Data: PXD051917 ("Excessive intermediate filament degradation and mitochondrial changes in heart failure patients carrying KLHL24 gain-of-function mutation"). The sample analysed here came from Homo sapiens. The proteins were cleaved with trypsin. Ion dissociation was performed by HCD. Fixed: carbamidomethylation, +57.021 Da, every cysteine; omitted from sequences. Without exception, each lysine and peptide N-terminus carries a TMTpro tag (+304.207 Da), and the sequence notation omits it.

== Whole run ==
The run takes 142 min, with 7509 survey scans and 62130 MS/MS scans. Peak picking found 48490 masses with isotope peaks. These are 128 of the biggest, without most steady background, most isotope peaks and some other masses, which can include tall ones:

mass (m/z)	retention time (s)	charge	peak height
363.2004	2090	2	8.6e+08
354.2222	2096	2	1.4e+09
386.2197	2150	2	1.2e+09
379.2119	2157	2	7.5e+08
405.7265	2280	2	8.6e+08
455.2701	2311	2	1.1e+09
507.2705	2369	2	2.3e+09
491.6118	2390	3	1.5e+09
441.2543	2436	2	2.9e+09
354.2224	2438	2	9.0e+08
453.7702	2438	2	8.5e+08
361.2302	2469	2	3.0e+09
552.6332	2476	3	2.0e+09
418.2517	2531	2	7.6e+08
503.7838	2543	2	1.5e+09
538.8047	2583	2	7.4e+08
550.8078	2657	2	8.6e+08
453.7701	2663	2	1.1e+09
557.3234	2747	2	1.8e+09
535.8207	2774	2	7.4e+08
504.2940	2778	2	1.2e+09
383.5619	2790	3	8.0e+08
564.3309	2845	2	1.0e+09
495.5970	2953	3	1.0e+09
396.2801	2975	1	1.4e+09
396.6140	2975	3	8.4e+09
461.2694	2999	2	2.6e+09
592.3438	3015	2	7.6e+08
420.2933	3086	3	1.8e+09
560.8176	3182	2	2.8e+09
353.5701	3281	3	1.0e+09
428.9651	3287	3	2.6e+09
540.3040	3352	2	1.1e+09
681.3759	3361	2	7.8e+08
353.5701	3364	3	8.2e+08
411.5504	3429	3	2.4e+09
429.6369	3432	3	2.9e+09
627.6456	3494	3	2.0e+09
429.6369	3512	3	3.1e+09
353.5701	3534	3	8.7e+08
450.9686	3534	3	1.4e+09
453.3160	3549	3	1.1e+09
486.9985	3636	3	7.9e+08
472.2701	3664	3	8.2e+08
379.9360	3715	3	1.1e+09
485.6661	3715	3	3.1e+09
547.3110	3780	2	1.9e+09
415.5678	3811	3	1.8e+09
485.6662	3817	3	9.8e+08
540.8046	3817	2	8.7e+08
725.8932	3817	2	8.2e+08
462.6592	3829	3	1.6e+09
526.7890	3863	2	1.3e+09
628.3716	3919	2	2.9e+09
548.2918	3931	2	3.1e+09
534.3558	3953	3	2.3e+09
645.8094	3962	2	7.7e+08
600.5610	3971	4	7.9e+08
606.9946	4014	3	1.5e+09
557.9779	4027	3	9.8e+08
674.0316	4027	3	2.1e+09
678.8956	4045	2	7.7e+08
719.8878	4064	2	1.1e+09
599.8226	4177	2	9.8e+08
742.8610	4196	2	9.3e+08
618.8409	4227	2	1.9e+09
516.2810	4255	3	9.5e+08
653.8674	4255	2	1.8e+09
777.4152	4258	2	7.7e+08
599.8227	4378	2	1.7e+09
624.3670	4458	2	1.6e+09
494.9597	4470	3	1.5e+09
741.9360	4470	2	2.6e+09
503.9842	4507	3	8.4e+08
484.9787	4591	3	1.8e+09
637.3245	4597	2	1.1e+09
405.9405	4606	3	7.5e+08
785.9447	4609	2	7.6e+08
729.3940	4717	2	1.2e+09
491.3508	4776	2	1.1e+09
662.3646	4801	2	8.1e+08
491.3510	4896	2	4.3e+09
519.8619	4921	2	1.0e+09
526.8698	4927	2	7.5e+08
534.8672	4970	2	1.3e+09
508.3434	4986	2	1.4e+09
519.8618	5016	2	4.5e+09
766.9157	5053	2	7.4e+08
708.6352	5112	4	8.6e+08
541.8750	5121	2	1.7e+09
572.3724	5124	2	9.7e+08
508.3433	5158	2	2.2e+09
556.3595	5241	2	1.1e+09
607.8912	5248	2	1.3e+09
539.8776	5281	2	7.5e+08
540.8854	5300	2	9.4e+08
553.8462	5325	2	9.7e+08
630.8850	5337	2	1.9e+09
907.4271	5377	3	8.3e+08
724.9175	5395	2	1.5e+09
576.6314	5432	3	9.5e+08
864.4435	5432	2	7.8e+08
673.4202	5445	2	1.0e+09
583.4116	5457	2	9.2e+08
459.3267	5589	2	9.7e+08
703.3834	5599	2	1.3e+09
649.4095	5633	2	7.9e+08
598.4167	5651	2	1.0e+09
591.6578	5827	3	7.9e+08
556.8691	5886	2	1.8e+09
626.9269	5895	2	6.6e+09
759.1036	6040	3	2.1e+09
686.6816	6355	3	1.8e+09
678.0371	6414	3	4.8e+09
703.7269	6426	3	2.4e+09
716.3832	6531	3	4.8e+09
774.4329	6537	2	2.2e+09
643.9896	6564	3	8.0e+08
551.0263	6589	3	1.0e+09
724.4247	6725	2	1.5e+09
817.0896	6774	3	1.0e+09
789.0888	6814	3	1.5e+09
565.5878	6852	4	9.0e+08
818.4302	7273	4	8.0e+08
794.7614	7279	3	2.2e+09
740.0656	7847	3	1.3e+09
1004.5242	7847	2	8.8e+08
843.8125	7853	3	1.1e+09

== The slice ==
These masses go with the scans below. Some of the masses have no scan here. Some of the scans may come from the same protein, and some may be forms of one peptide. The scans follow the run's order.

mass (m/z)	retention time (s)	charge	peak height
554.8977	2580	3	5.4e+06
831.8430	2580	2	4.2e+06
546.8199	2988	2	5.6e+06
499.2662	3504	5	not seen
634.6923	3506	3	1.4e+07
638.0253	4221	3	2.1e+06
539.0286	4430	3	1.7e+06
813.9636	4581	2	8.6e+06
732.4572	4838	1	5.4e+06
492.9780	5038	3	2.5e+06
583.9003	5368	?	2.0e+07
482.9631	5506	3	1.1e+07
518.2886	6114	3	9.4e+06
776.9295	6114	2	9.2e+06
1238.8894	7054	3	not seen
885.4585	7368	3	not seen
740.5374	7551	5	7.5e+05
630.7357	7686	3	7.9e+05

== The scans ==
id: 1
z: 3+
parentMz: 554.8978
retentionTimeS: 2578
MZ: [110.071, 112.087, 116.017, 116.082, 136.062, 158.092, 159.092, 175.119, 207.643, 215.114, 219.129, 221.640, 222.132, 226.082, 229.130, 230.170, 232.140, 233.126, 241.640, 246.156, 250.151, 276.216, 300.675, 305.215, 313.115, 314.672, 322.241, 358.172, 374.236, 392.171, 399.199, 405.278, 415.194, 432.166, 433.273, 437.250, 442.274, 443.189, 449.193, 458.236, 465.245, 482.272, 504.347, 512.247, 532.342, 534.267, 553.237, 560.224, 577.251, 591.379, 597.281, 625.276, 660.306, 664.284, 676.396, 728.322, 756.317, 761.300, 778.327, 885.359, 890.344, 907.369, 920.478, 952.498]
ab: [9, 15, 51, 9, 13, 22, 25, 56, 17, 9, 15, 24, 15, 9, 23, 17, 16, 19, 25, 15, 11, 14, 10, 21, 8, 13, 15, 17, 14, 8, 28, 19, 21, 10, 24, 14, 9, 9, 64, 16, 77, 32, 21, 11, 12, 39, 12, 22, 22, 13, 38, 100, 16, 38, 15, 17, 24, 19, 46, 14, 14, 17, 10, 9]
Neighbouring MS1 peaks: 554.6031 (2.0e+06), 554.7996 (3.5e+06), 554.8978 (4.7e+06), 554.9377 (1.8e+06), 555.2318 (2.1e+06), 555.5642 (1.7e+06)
Labelled peaks: 175.119 (y_1), 232.140 (y_2), 392.171 (y_3), 449.193 (y_4), 577.251 (y_5), 664.284 (y_6), 778.327 (y_7), 907.369 (y_8), 465.245 (b_1), 625.276 (b_2), 756.317 (b_3), 885.359 (b_4), 158.092 (y_1-NH3), 215.114 (y_2-NH3), 432.166 (y_4-NH3), 560.224 (y_5-NH3), 761.300 (y_7-NH3), 890.344 (y_8-NH3), 437.250 (a_1), 597.281 (a_2), 728.322 (a_3), 112.087 (imm R-NH3), 305.215 (cleaved tag)
Proposed peptides: {"CCMENSQGCGR": 0.99}
Source protein: Tetraspanin-9 (TSPAN9, O75954)

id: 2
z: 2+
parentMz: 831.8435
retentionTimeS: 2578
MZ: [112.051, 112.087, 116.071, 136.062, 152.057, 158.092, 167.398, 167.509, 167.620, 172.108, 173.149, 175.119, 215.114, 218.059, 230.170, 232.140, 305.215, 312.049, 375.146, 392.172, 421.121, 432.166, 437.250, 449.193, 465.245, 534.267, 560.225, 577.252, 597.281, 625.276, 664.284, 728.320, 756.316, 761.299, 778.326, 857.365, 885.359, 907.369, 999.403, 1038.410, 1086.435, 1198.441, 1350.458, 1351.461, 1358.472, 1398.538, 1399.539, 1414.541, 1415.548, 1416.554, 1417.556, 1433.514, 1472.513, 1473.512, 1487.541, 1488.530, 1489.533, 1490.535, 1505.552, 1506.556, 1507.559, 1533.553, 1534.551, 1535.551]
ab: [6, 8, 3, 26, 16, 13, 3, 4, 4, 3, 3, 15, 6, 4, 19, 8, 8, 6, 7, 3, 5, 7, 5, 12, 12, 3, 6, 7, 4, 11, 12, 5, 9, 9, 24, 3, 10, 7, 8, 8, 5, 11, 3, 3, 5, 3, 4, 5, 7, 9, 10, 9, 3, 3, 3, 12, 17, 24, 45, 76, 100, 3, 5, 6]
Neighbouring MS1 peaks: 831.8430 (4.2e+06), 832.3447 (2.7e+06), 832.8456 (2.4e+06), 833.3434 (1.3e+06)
Same neutral mass as scan 1, in a different charge state and at about the same time. Shared peaks include that scan's y_1, y_2, y_3, y_4, y_5, y_6, y_7 and y_8.
Labelled peaks: 175.119 (y_1), 232.140 (y_2), 392.172 (y_3), 449.193 (y_4), 577.252 (y_5), 664.284 (y_6), 778.326 (y_7), 907.369 (y_8), 1038.410 (y_9), 1198.441 (y_10), 465.245 (b_1), 625.276 (b_2), 756.316 (b_3), 885.359 (b_4), 999.403 (b_5), 1086.435 (b_6), 158.092 (y_1-NH3), 215.114 (y_2-NH3), 375.146 (y_3-NH3), 432.166 (y_4-NH3), 560.225 (y_5-NH3), 761.299 (y_7-NH3), 437.250 (a_1), 597.281 (a_2), 728.320 (a_3), 857.365 (a_4), 421.121 (internal CME), 112.087 (imm R-NH3), 305.215 (cleaved tag)
Proposed peptides: {"CCMENSQGCGR": 0.99}
Source protein: Tetraspanin-9 (TSPAN9, O75954)

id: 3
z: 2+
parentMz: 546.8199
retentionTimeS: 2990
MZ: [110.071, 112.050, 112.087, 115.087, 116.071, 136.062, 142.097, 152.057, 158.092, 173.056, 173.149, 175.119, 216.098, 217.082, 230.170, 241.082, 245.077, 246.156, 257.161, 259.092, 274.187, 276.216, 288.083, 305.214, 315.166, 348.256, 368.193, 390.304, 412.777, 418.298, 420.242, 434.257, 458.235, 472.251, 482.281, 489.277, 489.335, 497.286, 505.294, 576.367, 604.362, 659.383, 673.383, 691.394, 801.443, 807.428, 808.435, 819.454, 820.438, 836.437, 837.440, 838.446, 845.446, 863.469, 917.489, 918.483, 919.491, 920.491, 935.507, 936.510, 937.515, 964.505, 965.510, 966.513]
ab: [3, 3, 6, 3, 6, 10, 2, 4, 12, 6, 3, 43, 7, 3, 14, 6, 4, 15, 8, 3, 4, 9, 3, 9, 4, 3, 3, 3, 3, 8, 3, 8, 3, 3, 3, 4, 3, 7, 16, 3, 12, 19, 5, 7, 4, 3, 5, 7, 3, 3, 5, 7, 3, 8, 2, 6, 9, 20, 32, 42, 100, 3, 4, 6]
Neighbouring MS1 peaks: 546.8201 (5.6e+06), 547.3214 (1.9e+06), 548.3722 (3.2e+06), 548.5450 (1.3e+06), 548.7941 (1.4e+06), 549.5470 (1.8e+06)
Labelled peaks: 175.119 (y_1), 274.187 (y_2), 489.277 (y_4), 659.383 (y_6), 434.257 (b_1), 505.294 (b_2), 604.362 (b_3), 691.394 (b_4), 819.454 (b_5), 158.092 (y_1-NH3), 257.161 (y_2-NH3), 472.251 (y_4-NH3), 673.383 (b_4-H2O), 801.443 (b_5-H2O), 576.367 (a_3), 315.166 (internal VSQ), 112.087 (imm R-NH3), 305.214 (cleaved tag)
Proposed peptides: {"EAVSQVR": 0.99}
Source protein: Deubiquitinating protein VCPIP1 (VCPIP1, Q96JH7)

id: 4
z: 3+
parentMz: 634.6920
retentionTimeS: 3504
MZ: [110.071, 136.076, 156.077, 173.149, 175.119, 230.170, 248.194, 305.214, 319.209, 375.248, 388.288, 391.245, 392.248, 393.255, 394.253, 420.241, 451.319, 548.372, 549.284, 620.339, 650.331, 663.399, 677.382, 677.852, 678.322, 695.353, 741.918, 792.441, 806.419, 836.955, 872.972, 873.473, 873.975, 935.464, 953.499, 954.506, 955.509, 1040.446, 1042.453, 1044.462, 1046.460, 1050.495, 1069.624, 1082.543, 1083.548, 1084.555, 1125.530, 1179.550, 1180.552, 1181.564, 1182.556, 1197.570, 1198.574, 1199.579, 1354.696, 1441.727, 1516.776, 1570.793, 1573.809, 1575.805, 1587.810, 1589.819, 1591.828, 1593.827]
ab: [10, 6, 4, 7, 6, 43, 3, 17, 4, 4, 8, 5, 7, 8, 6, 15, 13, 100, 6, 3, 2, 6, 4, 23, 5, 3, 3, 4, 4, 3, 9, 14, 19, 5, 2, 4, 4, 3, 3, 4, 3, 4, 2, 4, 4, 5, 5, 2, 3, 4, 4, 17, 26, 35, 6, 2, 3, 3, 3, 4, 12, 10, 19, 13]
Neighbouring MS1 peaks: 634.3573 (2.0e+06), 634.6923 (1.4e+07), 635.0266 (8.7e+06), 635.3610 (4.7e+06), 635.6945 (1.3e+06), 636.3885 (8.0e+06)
Labelled peaks: 451.319 (y_1), 548.372 (y_2), 663.399 (y_3), 792.441 (y_4), 741.918 (y_7^2), 420.241 (b_1), 549.284 (b_2), 678.322 (b_3), 620.339 (b_5^2), 1354.696 (b_6), 677.852 (b_6^2), 392.248 (a_1), 650.331 (a_3), 677.382 (internal KED), 806.419 (internal EKED), 305.214 (cleaved tag)
Proposed peptides: {"DEEKEDPK": 0.99}
Source protein: Nucleosome assembly protein 1-like 1 (NAP1L1, P55209)

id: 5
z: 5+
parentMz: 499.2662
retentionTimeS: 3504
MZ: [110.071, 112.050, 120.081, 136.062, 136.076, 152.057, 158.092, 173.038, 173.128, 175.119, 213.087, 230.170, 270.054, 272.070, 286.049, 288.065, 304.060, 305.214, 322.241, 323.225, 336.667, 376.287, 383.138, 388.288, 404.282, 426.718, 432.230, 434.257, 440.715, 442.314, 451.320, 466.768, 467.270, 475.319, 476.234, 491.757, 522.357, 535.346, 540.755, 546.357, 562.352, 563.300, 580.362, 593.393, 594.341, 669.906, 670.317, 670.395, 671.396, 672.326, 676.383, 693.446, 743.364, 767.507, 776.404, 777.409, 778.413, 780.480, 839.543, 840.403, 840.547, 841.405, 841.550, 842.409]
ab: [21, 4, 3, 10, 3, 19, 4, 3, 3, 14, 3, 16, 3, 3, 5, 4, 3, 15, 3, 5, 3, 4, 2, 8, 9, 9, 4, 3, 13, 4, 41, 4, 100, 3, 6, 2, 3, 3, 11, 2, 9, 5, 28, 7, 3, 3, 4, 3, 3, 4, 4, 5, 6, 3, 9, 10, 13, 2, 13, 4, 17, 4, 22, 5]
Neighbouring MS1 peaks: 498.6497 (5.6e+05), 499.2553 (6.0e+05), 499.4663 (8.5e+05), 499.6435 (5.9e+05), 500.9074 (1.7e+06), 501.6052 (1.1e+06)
Labelled peaks: 451.320 (y_1), 442.314 (y_2^2), 535.346 (y_4^2), 672.326 (b_3), 336.667 (b_3^2), 743.364 (b_4), 440.715 (b_5^2), 476.234 (b_6^2), 540.755 (b_7^2), 110.071 (imm H), 305.214 (cleaved tag)
Proposed peptides: {"HDDAHAEMPDDAKK": 0.99}
Source protein: Nucleosome assembly protein 1-like 5 (NAP1L5, Q96NT1)

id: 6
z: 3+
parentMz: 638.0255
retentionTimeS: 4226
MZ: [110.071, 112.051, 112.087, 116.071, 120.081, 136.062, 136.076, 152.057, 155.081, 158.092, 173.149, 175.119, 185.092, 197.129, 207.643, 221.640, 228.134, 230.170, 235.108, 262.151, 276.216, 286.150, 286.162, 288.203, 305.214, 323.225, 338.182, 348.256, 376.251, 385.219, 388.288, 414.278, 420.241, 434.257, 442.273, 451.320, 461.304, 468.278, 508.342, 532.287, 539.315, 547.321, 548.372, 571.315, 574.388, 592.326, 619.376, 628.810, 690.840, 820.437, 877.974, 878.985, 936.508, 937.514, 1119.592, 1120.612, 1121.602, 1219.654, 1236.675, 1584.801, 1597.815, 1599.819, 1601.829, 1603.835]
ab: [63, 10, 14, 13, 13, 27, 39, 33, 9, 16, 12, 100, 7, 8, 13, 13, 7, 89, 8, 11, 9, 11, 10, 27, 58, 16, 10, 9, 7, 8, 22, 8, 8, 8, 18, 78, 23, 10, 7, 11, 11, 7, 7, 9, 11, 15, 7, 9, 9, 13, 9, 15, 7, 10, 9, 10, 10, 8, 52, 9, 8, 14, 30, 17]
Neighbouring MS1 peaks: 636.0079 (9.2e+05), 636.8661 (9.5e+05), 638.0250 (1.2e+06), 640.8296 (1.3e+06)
Labelled peaks: 175.119 (y_1), 376.251 (b_1), 592.326 (b_3), 820.437 (b_5), 158.092 (y_1-NH3), 286.150 (y_2-H2O), 348.256 (a_1), 112.087 (imm R-NH3), 305.214 (cleaved tag)
Proposed peptides: {"ATDLDQEVKER": 0.90}
Source protein: Cullin-associated NEDD8-dissociated protein 2 (CAND2, O75155)

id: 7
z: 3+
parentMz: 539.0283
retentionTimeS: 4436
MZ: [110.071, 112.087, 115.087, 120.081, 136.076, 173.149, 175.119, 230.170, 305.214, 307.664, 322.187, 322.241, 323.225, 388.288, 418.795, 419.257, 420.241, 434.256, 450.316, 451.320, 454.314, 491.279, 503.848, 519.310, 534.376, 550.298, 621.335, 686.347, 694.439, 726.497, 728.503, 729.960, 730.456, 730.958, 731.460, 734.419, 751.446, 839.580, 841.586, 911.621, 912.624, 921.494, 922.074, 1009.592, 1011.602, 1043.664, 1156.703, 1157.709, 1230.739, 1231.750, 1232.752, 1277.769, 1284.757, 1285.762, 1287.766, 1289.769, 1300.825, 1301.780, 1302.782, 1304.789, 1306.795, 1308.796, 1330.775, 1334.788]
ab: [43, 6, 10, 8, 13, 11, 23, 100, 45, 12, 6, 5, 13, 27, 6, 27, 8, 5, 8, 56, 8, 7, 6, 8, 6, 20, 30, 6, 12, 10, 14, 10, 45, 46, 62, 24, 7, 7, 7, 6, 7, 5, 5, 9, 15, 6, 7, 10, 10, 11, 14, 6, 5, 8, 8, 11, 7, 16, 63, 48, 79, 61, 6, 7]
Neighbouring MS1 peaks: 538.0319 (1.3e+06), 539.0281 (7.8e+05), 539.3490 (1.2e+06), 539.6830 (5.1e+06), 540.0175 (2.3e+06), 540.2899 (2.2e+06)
Labelled peaks: nothing assigned
Proposed peptides: no reliable match

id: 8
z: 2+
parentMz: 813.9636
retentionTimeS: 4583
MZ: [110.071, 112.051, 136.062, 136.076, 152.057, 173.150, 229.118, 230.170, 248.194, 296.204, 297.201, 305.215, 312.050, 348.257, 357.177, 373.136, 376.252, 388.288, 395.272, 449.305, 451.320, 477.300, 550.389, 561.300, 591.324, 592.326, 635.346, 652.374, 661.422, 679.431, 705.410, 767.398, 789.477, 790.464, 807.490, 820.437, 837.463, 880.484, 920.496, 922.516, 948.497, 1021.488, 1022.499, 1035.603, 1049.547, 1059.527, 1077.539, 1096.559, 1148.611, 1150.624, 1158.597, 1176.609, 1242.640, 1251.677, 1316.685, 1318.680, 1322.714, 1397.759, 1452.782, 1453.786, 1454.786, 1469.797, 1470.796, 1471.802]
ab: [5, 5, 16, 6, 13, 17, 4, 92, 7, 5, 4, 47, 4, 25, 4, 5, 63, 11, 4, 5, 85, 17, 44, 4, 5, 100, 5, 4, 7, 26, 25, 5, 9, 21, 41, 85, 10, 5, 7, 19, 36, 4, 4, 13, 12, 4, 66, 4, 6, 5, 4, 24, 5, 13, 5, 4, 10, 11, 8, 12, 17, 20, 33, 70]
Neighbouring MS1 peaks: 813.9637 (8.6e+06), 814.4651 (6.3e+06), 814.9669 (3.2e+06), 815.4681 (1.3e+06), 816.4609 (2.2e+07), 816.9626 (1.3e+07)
Relative to scan 6, this peptide measures about 285.14 Da lighter. Recurring here: that scan's b_1, b_3 and b_5.
Labelled peaks: 451.320 (y_1), 550.389 (y_2), 679.431 (y_3), 807.490 (y_4), 922.516 (y_5), 1035.603 (y_6), 1150.624 (y_7), 1251.677 (y_8), 376.252 (b_1), 477.300 (b_2), 592.326 (b_3), 705.410 (b_4), 820.437 (b_5), 948.497 (b_6), 1077.539 (b_7), 1176.609 (b_8), 661.422 (y_3-H2O), 789.477 (y_4-H2O), 790.464 (y_4-NH3), 1059.527 (b_7-H2O), 1158.597 (b_8-H2O), 348.257 (a_1), 449.305 (a_2), 920.496 (a_6), 1049.547 (a_7), 1148.611 (a_8), 229.118 (internal DL), 357.177 (internal LDQ), 373.136 (internal DQE), 305.215 (cleaved tag)
Proposed peptides: {"ATDLDQEVK": 0.99}
Source protein: Cullin-associated NEDD8-dissociated protein 2 (CAND2, O75155)

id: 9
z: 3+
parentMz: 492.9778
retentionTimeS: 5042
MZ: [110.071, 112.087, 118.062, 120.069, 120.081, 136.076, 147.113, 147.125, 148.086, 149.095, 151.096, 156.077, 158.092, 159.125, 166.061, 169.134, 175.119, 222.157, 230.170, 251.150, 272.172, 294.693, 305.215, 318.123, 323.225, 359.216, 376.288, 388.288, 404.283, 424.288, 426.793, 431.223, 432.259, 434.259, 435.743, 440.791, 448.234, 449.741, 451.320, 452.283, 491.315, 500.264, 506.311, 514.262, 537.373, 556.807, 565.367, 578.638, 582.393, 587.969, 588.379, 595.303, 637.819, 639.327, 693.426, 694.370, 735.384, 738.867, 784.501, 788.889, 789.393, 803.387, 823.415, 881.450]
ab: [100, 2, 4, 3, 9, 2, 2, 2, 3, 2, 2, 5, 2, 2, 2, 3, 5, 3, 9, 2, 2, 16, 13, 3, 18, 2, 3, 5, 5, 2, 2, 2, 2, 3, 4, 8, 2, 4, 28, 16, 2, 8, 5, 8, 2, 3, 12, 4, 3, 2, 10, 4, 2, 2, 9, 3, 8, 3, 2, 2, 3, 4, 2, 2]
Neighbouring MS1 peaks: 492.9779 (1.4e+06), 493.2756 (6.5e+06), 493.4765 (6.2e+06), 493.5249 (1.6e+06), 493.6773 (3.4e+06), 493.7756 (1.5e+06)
Labelled peaks: 451.320 (y_1), 588.379 (y_2), 294.693 (y_2^2), 784.501 (y_4), 452.283 (b_1), 565.367 (b_2), 693.426 (b_3), 424.288 (a_1), 537.373 (a_2), 110.071 (imm H), 120.081 (imm F), 305.215 (cleaved tag)
Proposed peptides: {"FLQPVHK": 0.90}
Source protein: Protein transport protein Sec23B (SEC23B, Q15437)

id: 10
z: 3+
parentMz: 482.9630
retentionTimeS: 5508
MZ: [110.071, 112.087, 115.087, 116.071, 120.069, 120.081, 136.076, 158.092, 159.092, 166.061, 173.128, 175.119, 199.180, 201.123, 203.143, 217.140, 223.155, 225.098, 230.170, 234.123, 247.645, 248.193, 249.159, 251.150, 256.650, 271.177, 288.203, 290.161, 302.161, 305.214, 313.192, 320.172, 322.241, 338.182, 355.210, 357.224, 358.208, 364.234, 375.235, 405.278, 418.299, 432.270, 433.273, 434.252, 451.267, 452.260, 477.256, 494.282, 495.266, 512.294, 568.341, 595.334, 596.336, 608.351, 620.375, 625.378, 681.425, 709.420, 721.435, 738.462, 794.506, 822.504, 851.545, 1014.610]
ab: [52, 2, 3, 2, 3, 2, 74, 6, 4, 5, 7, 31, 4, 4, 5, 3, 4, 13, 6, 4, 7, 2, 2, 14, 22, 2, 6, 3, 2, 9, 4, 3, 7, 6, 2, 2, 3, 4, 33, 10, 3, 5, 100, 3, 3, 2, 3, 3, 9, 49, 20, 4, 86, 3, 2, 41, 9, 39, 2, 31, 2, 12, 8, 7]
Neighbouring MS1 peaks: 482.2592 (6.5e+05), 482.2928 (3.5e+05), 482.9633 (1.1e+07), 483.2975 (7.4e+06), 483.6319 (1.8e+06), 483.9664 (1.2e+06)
Labelled peaks: 175.119 (y_1), 288.203 (y_2), 375.235 (y_3), 512.294 (y_4), 256.650 (y_4^2), 625.378 (y_5), 313.192 (y_5^2), 738.462 (y_6), 851.545 (y_7), 1014.610 (y_8), 433.273 (b_1), 596.336 (b_2), 709.420 (b_3), 822.504 (b_4), 158.092 (y_1-NH3), 271.177 (y_2-NH3), 357.224 (y_3-H2O), 358.208 (y_3-NH3), 494.282 (y_4-H2O), 495.266 (y_4-NH3), 247.645 (y_4-H2O^2), 608.351 (y_5-NH3), 721.435 (y_6-NH3), 405.278 (a_1), 568.341 (a_2), 681.425 (a_3), 794.506 (a_4), 173.128 (internal SL-CO), 201.123 (internal SL), 223.155 (internal LH-CO), 225.098 (internal HS), 251.150 (internal LH), 320.172 (internal LHS-H2O), 338.182 (internal LHS), 364.234 (internal LLH), 451.267 (internal LLHS), 110.071 (imm H), 112.087 (imm R-NH3), 136.076 (imm Y), 305.214 (cleaved tag)
Proposed peptides: {"QYLLLHSLR": 0.99}
Source protein: Cullin-associated NEDD8-dissociated protein 2 (CAND2, O75155)

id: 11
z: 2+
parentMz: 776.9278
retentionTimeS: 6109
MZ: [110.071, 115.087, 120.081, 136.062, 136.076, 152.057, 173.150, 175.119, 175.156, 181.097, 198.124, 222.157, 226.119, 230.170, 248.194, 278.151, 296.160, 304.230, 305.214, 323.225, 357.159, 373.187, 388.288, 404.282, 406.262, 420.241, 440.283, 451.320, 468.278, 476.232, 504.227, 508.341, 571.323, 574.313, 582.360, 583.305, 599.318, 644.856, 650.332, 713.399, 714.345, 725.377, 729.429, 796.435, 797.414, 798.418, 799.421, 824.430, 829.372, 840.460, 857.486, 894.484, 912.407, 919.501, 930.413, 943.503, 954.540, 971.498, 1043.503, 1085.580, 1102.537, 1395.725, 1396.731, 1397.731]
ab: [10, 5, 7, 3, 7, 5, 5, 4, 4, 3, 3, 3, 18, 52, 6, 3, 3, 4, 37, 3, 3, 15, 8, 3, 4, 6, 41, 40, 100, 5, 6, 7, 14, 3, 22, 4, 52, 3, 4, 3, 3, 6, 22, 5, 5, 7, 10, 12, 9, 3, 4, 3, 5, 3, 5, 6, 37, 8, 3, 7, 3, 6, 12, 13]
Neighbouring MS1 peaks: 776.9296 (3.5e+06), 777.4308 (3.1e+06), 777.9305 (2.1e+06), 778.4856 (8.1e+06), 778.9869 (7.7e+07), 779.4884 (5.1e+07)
Labelled peaks: 451.320 (y_1), 582.360 (y_2), 729.429 (y_3), 857.486 (y_4), 954.540 (y_5), 1085.580 (y_6), 468.278 (b_1), 599.318 (b_2), 824.430 (b_4), 971.498 (b_5), 1102.537 (b_6), 840.460 (y_4-NH3), 440.283 (a_1), 571.323 (a_2), 796.435 (a_4), 943.503 (a_5), 198.124 (internal PQ-CO), 226.119 (internal PQ), 357.159 (internal MPQ), 373.187 (internal PQF), 504.227 (internal MPQF), 120.081 (imm F), 136.076 (imm Y), 305.214 (cleaved tag)
Proposed peptides: {"YMPQFMK": 0.99}
Source protein: Oligoribonuclease, mitochondrial (REXO2, Q9Y3B8)

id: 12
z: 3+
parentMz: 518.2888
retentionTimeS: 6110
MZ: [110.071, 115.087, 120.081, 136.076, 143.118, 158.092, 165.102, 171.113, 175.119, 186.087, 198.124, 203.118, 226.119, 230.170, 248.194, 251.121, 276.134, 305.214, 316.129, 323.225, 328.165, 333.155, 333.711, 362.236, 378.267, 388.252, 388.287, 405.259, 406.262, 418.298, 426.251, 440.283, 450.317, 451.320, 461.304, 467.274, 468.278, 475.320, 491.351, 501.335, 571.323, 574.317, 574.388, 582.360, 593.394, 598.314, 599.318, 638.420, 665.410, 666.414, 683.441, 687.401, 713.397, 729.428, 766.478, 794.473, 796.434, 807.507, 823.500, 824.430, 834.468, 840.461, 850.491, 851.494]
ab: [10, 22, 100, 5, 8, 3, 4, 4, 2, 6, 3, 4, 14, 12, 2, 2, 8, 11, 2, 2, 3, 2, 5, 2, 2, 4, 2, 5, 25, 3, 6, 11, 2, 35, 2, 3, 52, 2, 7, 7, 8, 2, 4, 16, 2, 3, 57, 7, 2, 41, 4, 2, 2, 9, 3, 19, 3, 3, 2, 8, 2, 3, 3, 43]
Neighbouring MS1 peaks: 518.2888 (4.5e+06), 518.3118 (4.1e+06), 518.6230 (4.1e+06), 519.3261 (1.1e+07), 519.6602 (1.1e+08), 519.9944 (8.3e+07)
Same neutral mass as scan 11, at another charge and at about the same time. The peaks in common include that scan's b_1, b_2, b_4, y_1, y_2 and y_3.
Labelled peaks: 451.320 (y_1), 582.360 (y_2), 729.428 (y_3), 468.278 (b_1), 599.318 (b_2), 824.430 (b_4), 840.461 (y_4-NH3), 440.283 (a_1), 571.323 (a_2), 796.434 (a_4), 198.124 (internal PQ-CO), 226.119 (internal PQ), 276.134 (internal QF), 120.081 (imm F), 136.076 (imm Y), 305.214 (cleaved tag)
Proposed peptides: {"YMPQFMK": 0.98}
Source protein: Oligoribonuclease, mitochondrial (REXO2, Q9Y3B8)

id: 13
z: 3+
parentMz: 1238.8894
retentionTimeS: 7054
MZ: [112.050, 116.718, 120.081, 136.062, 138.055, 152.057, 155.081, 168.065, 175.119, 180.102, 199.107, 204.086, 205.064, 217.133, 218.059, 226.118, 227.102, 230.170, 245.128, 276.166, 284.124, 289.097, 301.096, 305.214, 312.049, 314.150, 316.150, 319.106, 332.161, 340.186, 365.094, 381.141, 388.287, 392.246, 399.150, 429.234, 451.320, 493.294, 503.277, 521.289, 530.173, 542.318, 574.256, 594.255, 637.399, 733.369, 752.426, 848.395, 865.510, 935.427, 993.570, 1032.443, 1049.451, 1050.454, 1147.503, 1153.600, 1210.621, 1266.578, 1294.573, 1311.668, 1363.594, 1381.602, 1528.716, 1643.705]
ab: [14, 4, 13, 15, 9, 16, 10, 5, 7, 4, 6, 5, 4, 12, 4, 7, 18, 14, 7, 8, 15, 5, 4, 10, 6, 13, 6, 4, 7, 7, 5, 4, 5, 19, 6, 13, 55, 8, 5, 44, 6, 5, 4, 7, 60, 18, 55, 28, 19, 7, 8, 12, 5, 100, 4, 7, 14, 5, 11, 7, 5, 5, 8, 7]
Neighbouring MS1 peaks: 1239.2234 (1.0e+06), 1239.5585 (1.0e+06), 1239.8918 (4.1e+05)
Labelled peaks: 451.320 (y_1), 637.399 (y_2), 752.426 (y_3), 865.510 (y_4), 993.570 (y_5), 1153.600 (y_6), 1210.621 (y_7), 1311.668 (y_8), 1528.716 (y_10), 392.246 (b_1), 521.289 (b_2), 733.369 (b_4), 848.395 (b_5), 935.427 (b_6), 1050.454 (b_7), 1147.503 (b_8), 1294.573 (b_9), 1381.602 (b_10), 1643.705 (b_12), 503.277 (b_2-H2O), 1032.443 (b_7-H2O), 1363.594 (b_10-H2O), 493.294 (a_2), 1266.578 (a_9), 155.081 (internal GP), 199.107 (internal EP-CO), 205.064 (internal M[Oxidation]G), 217.133 (internal PF-CO), 218.059 (internal GC), 227.102 (internal EP), 245.128 (internal PF), 284.124 (internal GPE), 289.097 (internal CQ), 301.096 (internal GCT-H2O), 314.150 (internal PFS-H2O), 319.106 (internal GCT), 332.161 (internal PFS), 340.186 (internal PEI), 365.094 (internal M[Oxidation]GC), 399.150 (internal DGPE), 530.173 (internal PDDSD), 594.255 (internal PFSFD), 120.081 (imm F), 305.214 (cleaved tag)
Proposed peptides: {"SEPDDSDPFSFDGPEIM[Oxidation]GCTGCQIDWK": 0.99}
Source protein: Nucleosome assembly protein 1-like 1 (NAP1L1, P55209)

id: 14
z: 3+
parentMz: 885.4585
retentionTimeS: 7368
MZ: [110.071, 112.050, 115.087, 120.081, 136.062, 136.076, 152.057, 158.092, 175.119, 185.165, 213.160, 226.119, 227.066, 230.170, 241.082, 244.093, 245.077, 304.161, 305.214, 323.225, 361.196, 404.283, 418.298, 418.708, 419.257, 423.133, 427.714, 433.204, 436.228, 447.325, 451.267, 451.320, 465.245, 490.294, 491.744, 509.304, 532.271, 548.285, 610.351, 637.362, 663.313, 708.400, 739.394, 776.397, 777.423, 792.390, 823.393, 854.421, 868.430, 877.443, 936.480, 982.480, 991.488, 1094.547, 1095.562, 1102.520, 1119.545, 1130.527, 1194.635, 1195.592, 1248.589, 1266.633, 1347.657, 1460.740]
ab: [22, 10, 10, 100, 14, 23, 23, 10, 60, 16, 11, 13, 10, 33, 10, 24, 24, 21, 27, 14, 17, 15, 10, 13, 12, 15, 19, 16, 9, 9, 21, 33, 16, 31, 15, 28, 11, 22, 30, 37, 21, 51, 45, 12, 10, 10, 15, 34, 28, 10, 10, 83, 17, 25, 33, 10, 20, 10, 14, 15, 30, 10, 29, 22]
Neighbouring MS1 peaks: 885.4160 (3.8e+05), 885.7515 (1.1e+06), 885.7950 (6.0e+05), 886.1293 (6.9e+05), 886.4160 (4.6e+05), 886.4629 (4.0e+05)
Labelled peaks: 175.119 (y_1), 304.161 (y_2), 433.204 (y_3), 532.271 (y_4), 663.313 (y_5), 776.397 (y_6), 877.443 (y_7), 991.488 (y_8), 1119.545 (y_9), 1248.589 (y_10), 1347.657 (y_11), 1460.740 (y_12), 509.304 (b_2), 610.351 (b_3), 739.394 (b_4), 854.421 (b_5), 982.480 (b_6), 1095.562 (b_7), 1194.635 (b_8), 158.092 (y_1-NH3), 1102.520 (y_9-NH3), 185.165 (internal LV-CO), 213.160 (internal LV), 227.066 (internal ED-H2O), 244.093 (internal DQ), 245.077 (internal ED), 120.081 (imm F), 305.214 (cleaved tag)
Proposed peptides: {"GFTEDQLVLVEQNTLMVEER": 0.99}
Source protein: Syntaxin-16 (STX16, O14662)

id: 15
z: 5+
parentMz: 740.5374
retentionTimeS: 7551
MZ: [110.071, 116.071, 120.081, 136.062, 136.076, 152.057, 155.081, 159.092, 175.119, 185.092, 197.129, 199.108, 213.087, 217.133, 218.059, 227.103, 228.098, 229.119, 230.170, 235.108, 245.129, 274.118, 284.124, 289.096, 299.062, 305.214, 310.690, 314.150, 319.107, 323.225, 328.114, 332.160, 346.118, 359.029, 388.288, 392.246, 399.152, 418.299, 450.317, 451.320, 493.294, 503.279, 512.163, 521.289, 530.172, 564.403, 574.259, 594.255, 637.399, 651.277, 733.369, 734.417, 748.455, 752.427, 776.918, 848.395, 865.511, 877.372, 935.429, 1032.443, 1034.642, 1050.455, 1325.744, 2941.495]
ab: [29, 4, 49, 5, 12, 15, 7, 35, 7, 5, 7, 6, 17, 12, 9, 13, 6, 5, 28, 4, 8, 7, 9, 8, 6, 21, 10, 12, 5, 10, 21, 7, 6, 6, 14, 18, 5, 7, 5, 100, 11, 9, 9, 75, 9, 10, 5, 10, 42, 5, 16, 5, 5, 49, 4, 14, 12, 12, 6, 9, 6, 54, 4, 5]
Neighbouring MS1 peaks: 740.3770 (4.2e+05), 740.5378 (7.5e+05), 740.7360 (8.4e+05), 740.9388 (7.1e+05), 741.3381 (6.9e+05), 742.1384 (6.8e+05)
Relative to scan 13, this peptide measures about 16.00 Da lighter. Shared peaks include that scan's b_4, b_5, b_6, b_7, y_1, y_2, y_3 and y_4.
Labelled peaks: 451.320 (y_1), 637.399 (y_2), 752.427 (y_3), 865.511 (y_4), 392.246 (b_1), 521.289 (b_2), 733.369 (b_4), 848.395 (b_5), 935.429 (b_6), 1050.455 (b_7), 310.690 (y_2-NH3^2), 734.417 (y_3-H2O), 503.279 (b_2-H2O), 1032.443 (b_7-H2O), 493.294 (a_2), 155.081 (internal GP), 185.092 (internal PD-CO), 199.108 (internal EP-CO), 213.087 (internal PD), 217.133 (internal PF-CO), 218.059 (internal GC), 227.103 (internal EP), 229.119 (internal ID), 235.108 (internal FS), 245.129 (internal PF), 284.124 (internal GPE), 289.096 (internal CQ), 314.150 (internal PFS-H2O), 319.107 (internal GCT), 328.114 (internal PDD), 332.160 (internal PFS), 346.118 (internal GCQ), 399.152 (internal DGPE), 530.172 (internal PDDSD), 594.255 (internal PFSFD), 651.277 (internal PFSFDG), 120.081 (imm F), 159.092 (imm W), 305.214 (cleaved tag)
Proposed peptides: {"SEPDDSDPFSFDGPEIMGCTGCQIDWK": 0.90}
Source protein: Nucleosome assembly protein 1-like 1 (NAP1L1, P55209)

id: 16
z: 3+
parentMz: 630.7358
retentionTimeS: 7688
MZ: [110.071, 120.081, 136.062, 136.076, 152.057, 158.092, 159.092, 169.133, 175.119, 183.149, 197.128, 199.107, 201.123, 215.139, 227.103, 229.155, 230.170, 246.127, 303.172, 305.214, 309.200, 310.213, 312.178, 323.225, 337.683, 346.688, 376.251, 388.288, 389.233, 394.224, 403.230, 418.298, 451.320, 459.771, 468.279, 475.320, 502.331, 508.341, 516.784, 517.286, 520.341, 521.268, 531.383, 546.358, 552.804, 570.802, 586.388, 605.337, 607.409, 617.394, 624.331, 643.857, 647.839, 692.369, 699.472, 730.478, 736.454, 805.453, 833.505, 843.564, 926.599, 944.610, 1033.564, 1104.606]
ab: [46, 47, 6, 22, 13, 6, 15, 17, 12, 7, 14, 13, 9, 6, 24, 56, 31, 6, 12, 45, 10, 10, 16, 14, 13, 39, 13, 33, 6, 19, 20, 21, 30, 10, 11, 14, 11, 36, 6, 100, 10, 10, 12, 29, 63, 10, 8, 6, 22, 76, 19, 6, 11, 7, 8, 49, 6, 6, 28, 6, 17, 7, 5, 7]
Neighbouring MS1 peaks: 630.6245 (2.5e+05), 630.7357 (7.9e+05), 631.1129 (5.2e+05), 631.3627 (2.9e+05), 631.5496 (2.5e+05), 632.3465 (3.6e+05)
Labelled peaks: 451.320 (y_1), 508.341 (y_2), 607.409 (y_3), 736.454 (y_4), 833.505 (y_5), 376.251 (b_1), 475.320 (b_2), 546.358 (b_3), 617.394 (b_4), 730.478 (b_5), 843.564 (b_6), 944.610 (b_7), 926.599 (b_7-H2O), 305.214 (cleaved tag)
Proposed peptides: {"AVAALLTIPEVGK": 0.99}
Source protein: Cullin-associated NEDD8-dissociated protein 2 (CAND2, O75155)

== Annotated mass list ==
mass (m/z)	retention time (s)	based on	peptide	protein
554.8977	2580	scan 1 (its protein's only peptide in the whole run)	CCMENSQGCGR	TSPAN9 (rests on one peptide)
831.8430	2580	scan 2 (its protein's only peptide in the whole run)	CCMENSQGCGR	TSPAN9 (rests on one peptide)
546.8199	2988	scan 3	EAVSQVR	VCPIP1
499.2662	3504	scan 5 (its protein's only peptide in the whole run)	HDDAHAEMPDDAKK	NAP1L5 (rests on one peptide)
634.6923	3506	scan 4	DEEKEDPK	NAP1L1
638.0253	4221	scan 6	ATDLDQEVKER	CAND2
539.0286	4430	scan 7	no label	-
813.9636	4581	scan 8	ATDLDQEVK	CAND2
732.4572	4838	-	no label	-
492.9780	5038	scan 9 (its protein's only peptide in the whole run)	FLQPVHK	SEC23B (rests on one peptide)
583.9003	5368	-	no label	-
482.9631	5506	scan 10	QYLLLHSLR	CAND2
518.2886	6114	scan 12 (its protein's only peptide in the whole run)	YMPQFMK	REXO2 (rests on one peptide)
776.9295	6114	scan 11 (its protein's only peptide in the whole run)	YMPQFMK	REXO2 (rests on one peptide)
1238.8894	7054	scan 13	SEPDDSDPFSFDGPEIM[Oxidation]GCTGCQIDWK	NAP1L1
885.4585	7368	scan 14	GFTEDQLVLVEQNTLMVEER	STX16
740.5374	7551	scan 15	SEPDDSDPFSFDGPEIMGCTGCQIDWK	NAP1L1
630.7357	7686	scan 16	AVAALLTIPEVGK	CAND2

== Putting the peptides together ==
- Scans 4, 13 and 15: 2 peptides of Nucleosome assembly protein 1-like 1 (NAP1L1, P55209). These scans cover residues 158-165 and 237-263 of its 391 residues.
- Scans 6, 8, 10 and 16: 4 peptides of Cullin-associated NEDD8-dissociated protein 2 (CAND2, O75155). These scans cover residues 580-590, 911-919 and 1184-1196 of its 1236 residues.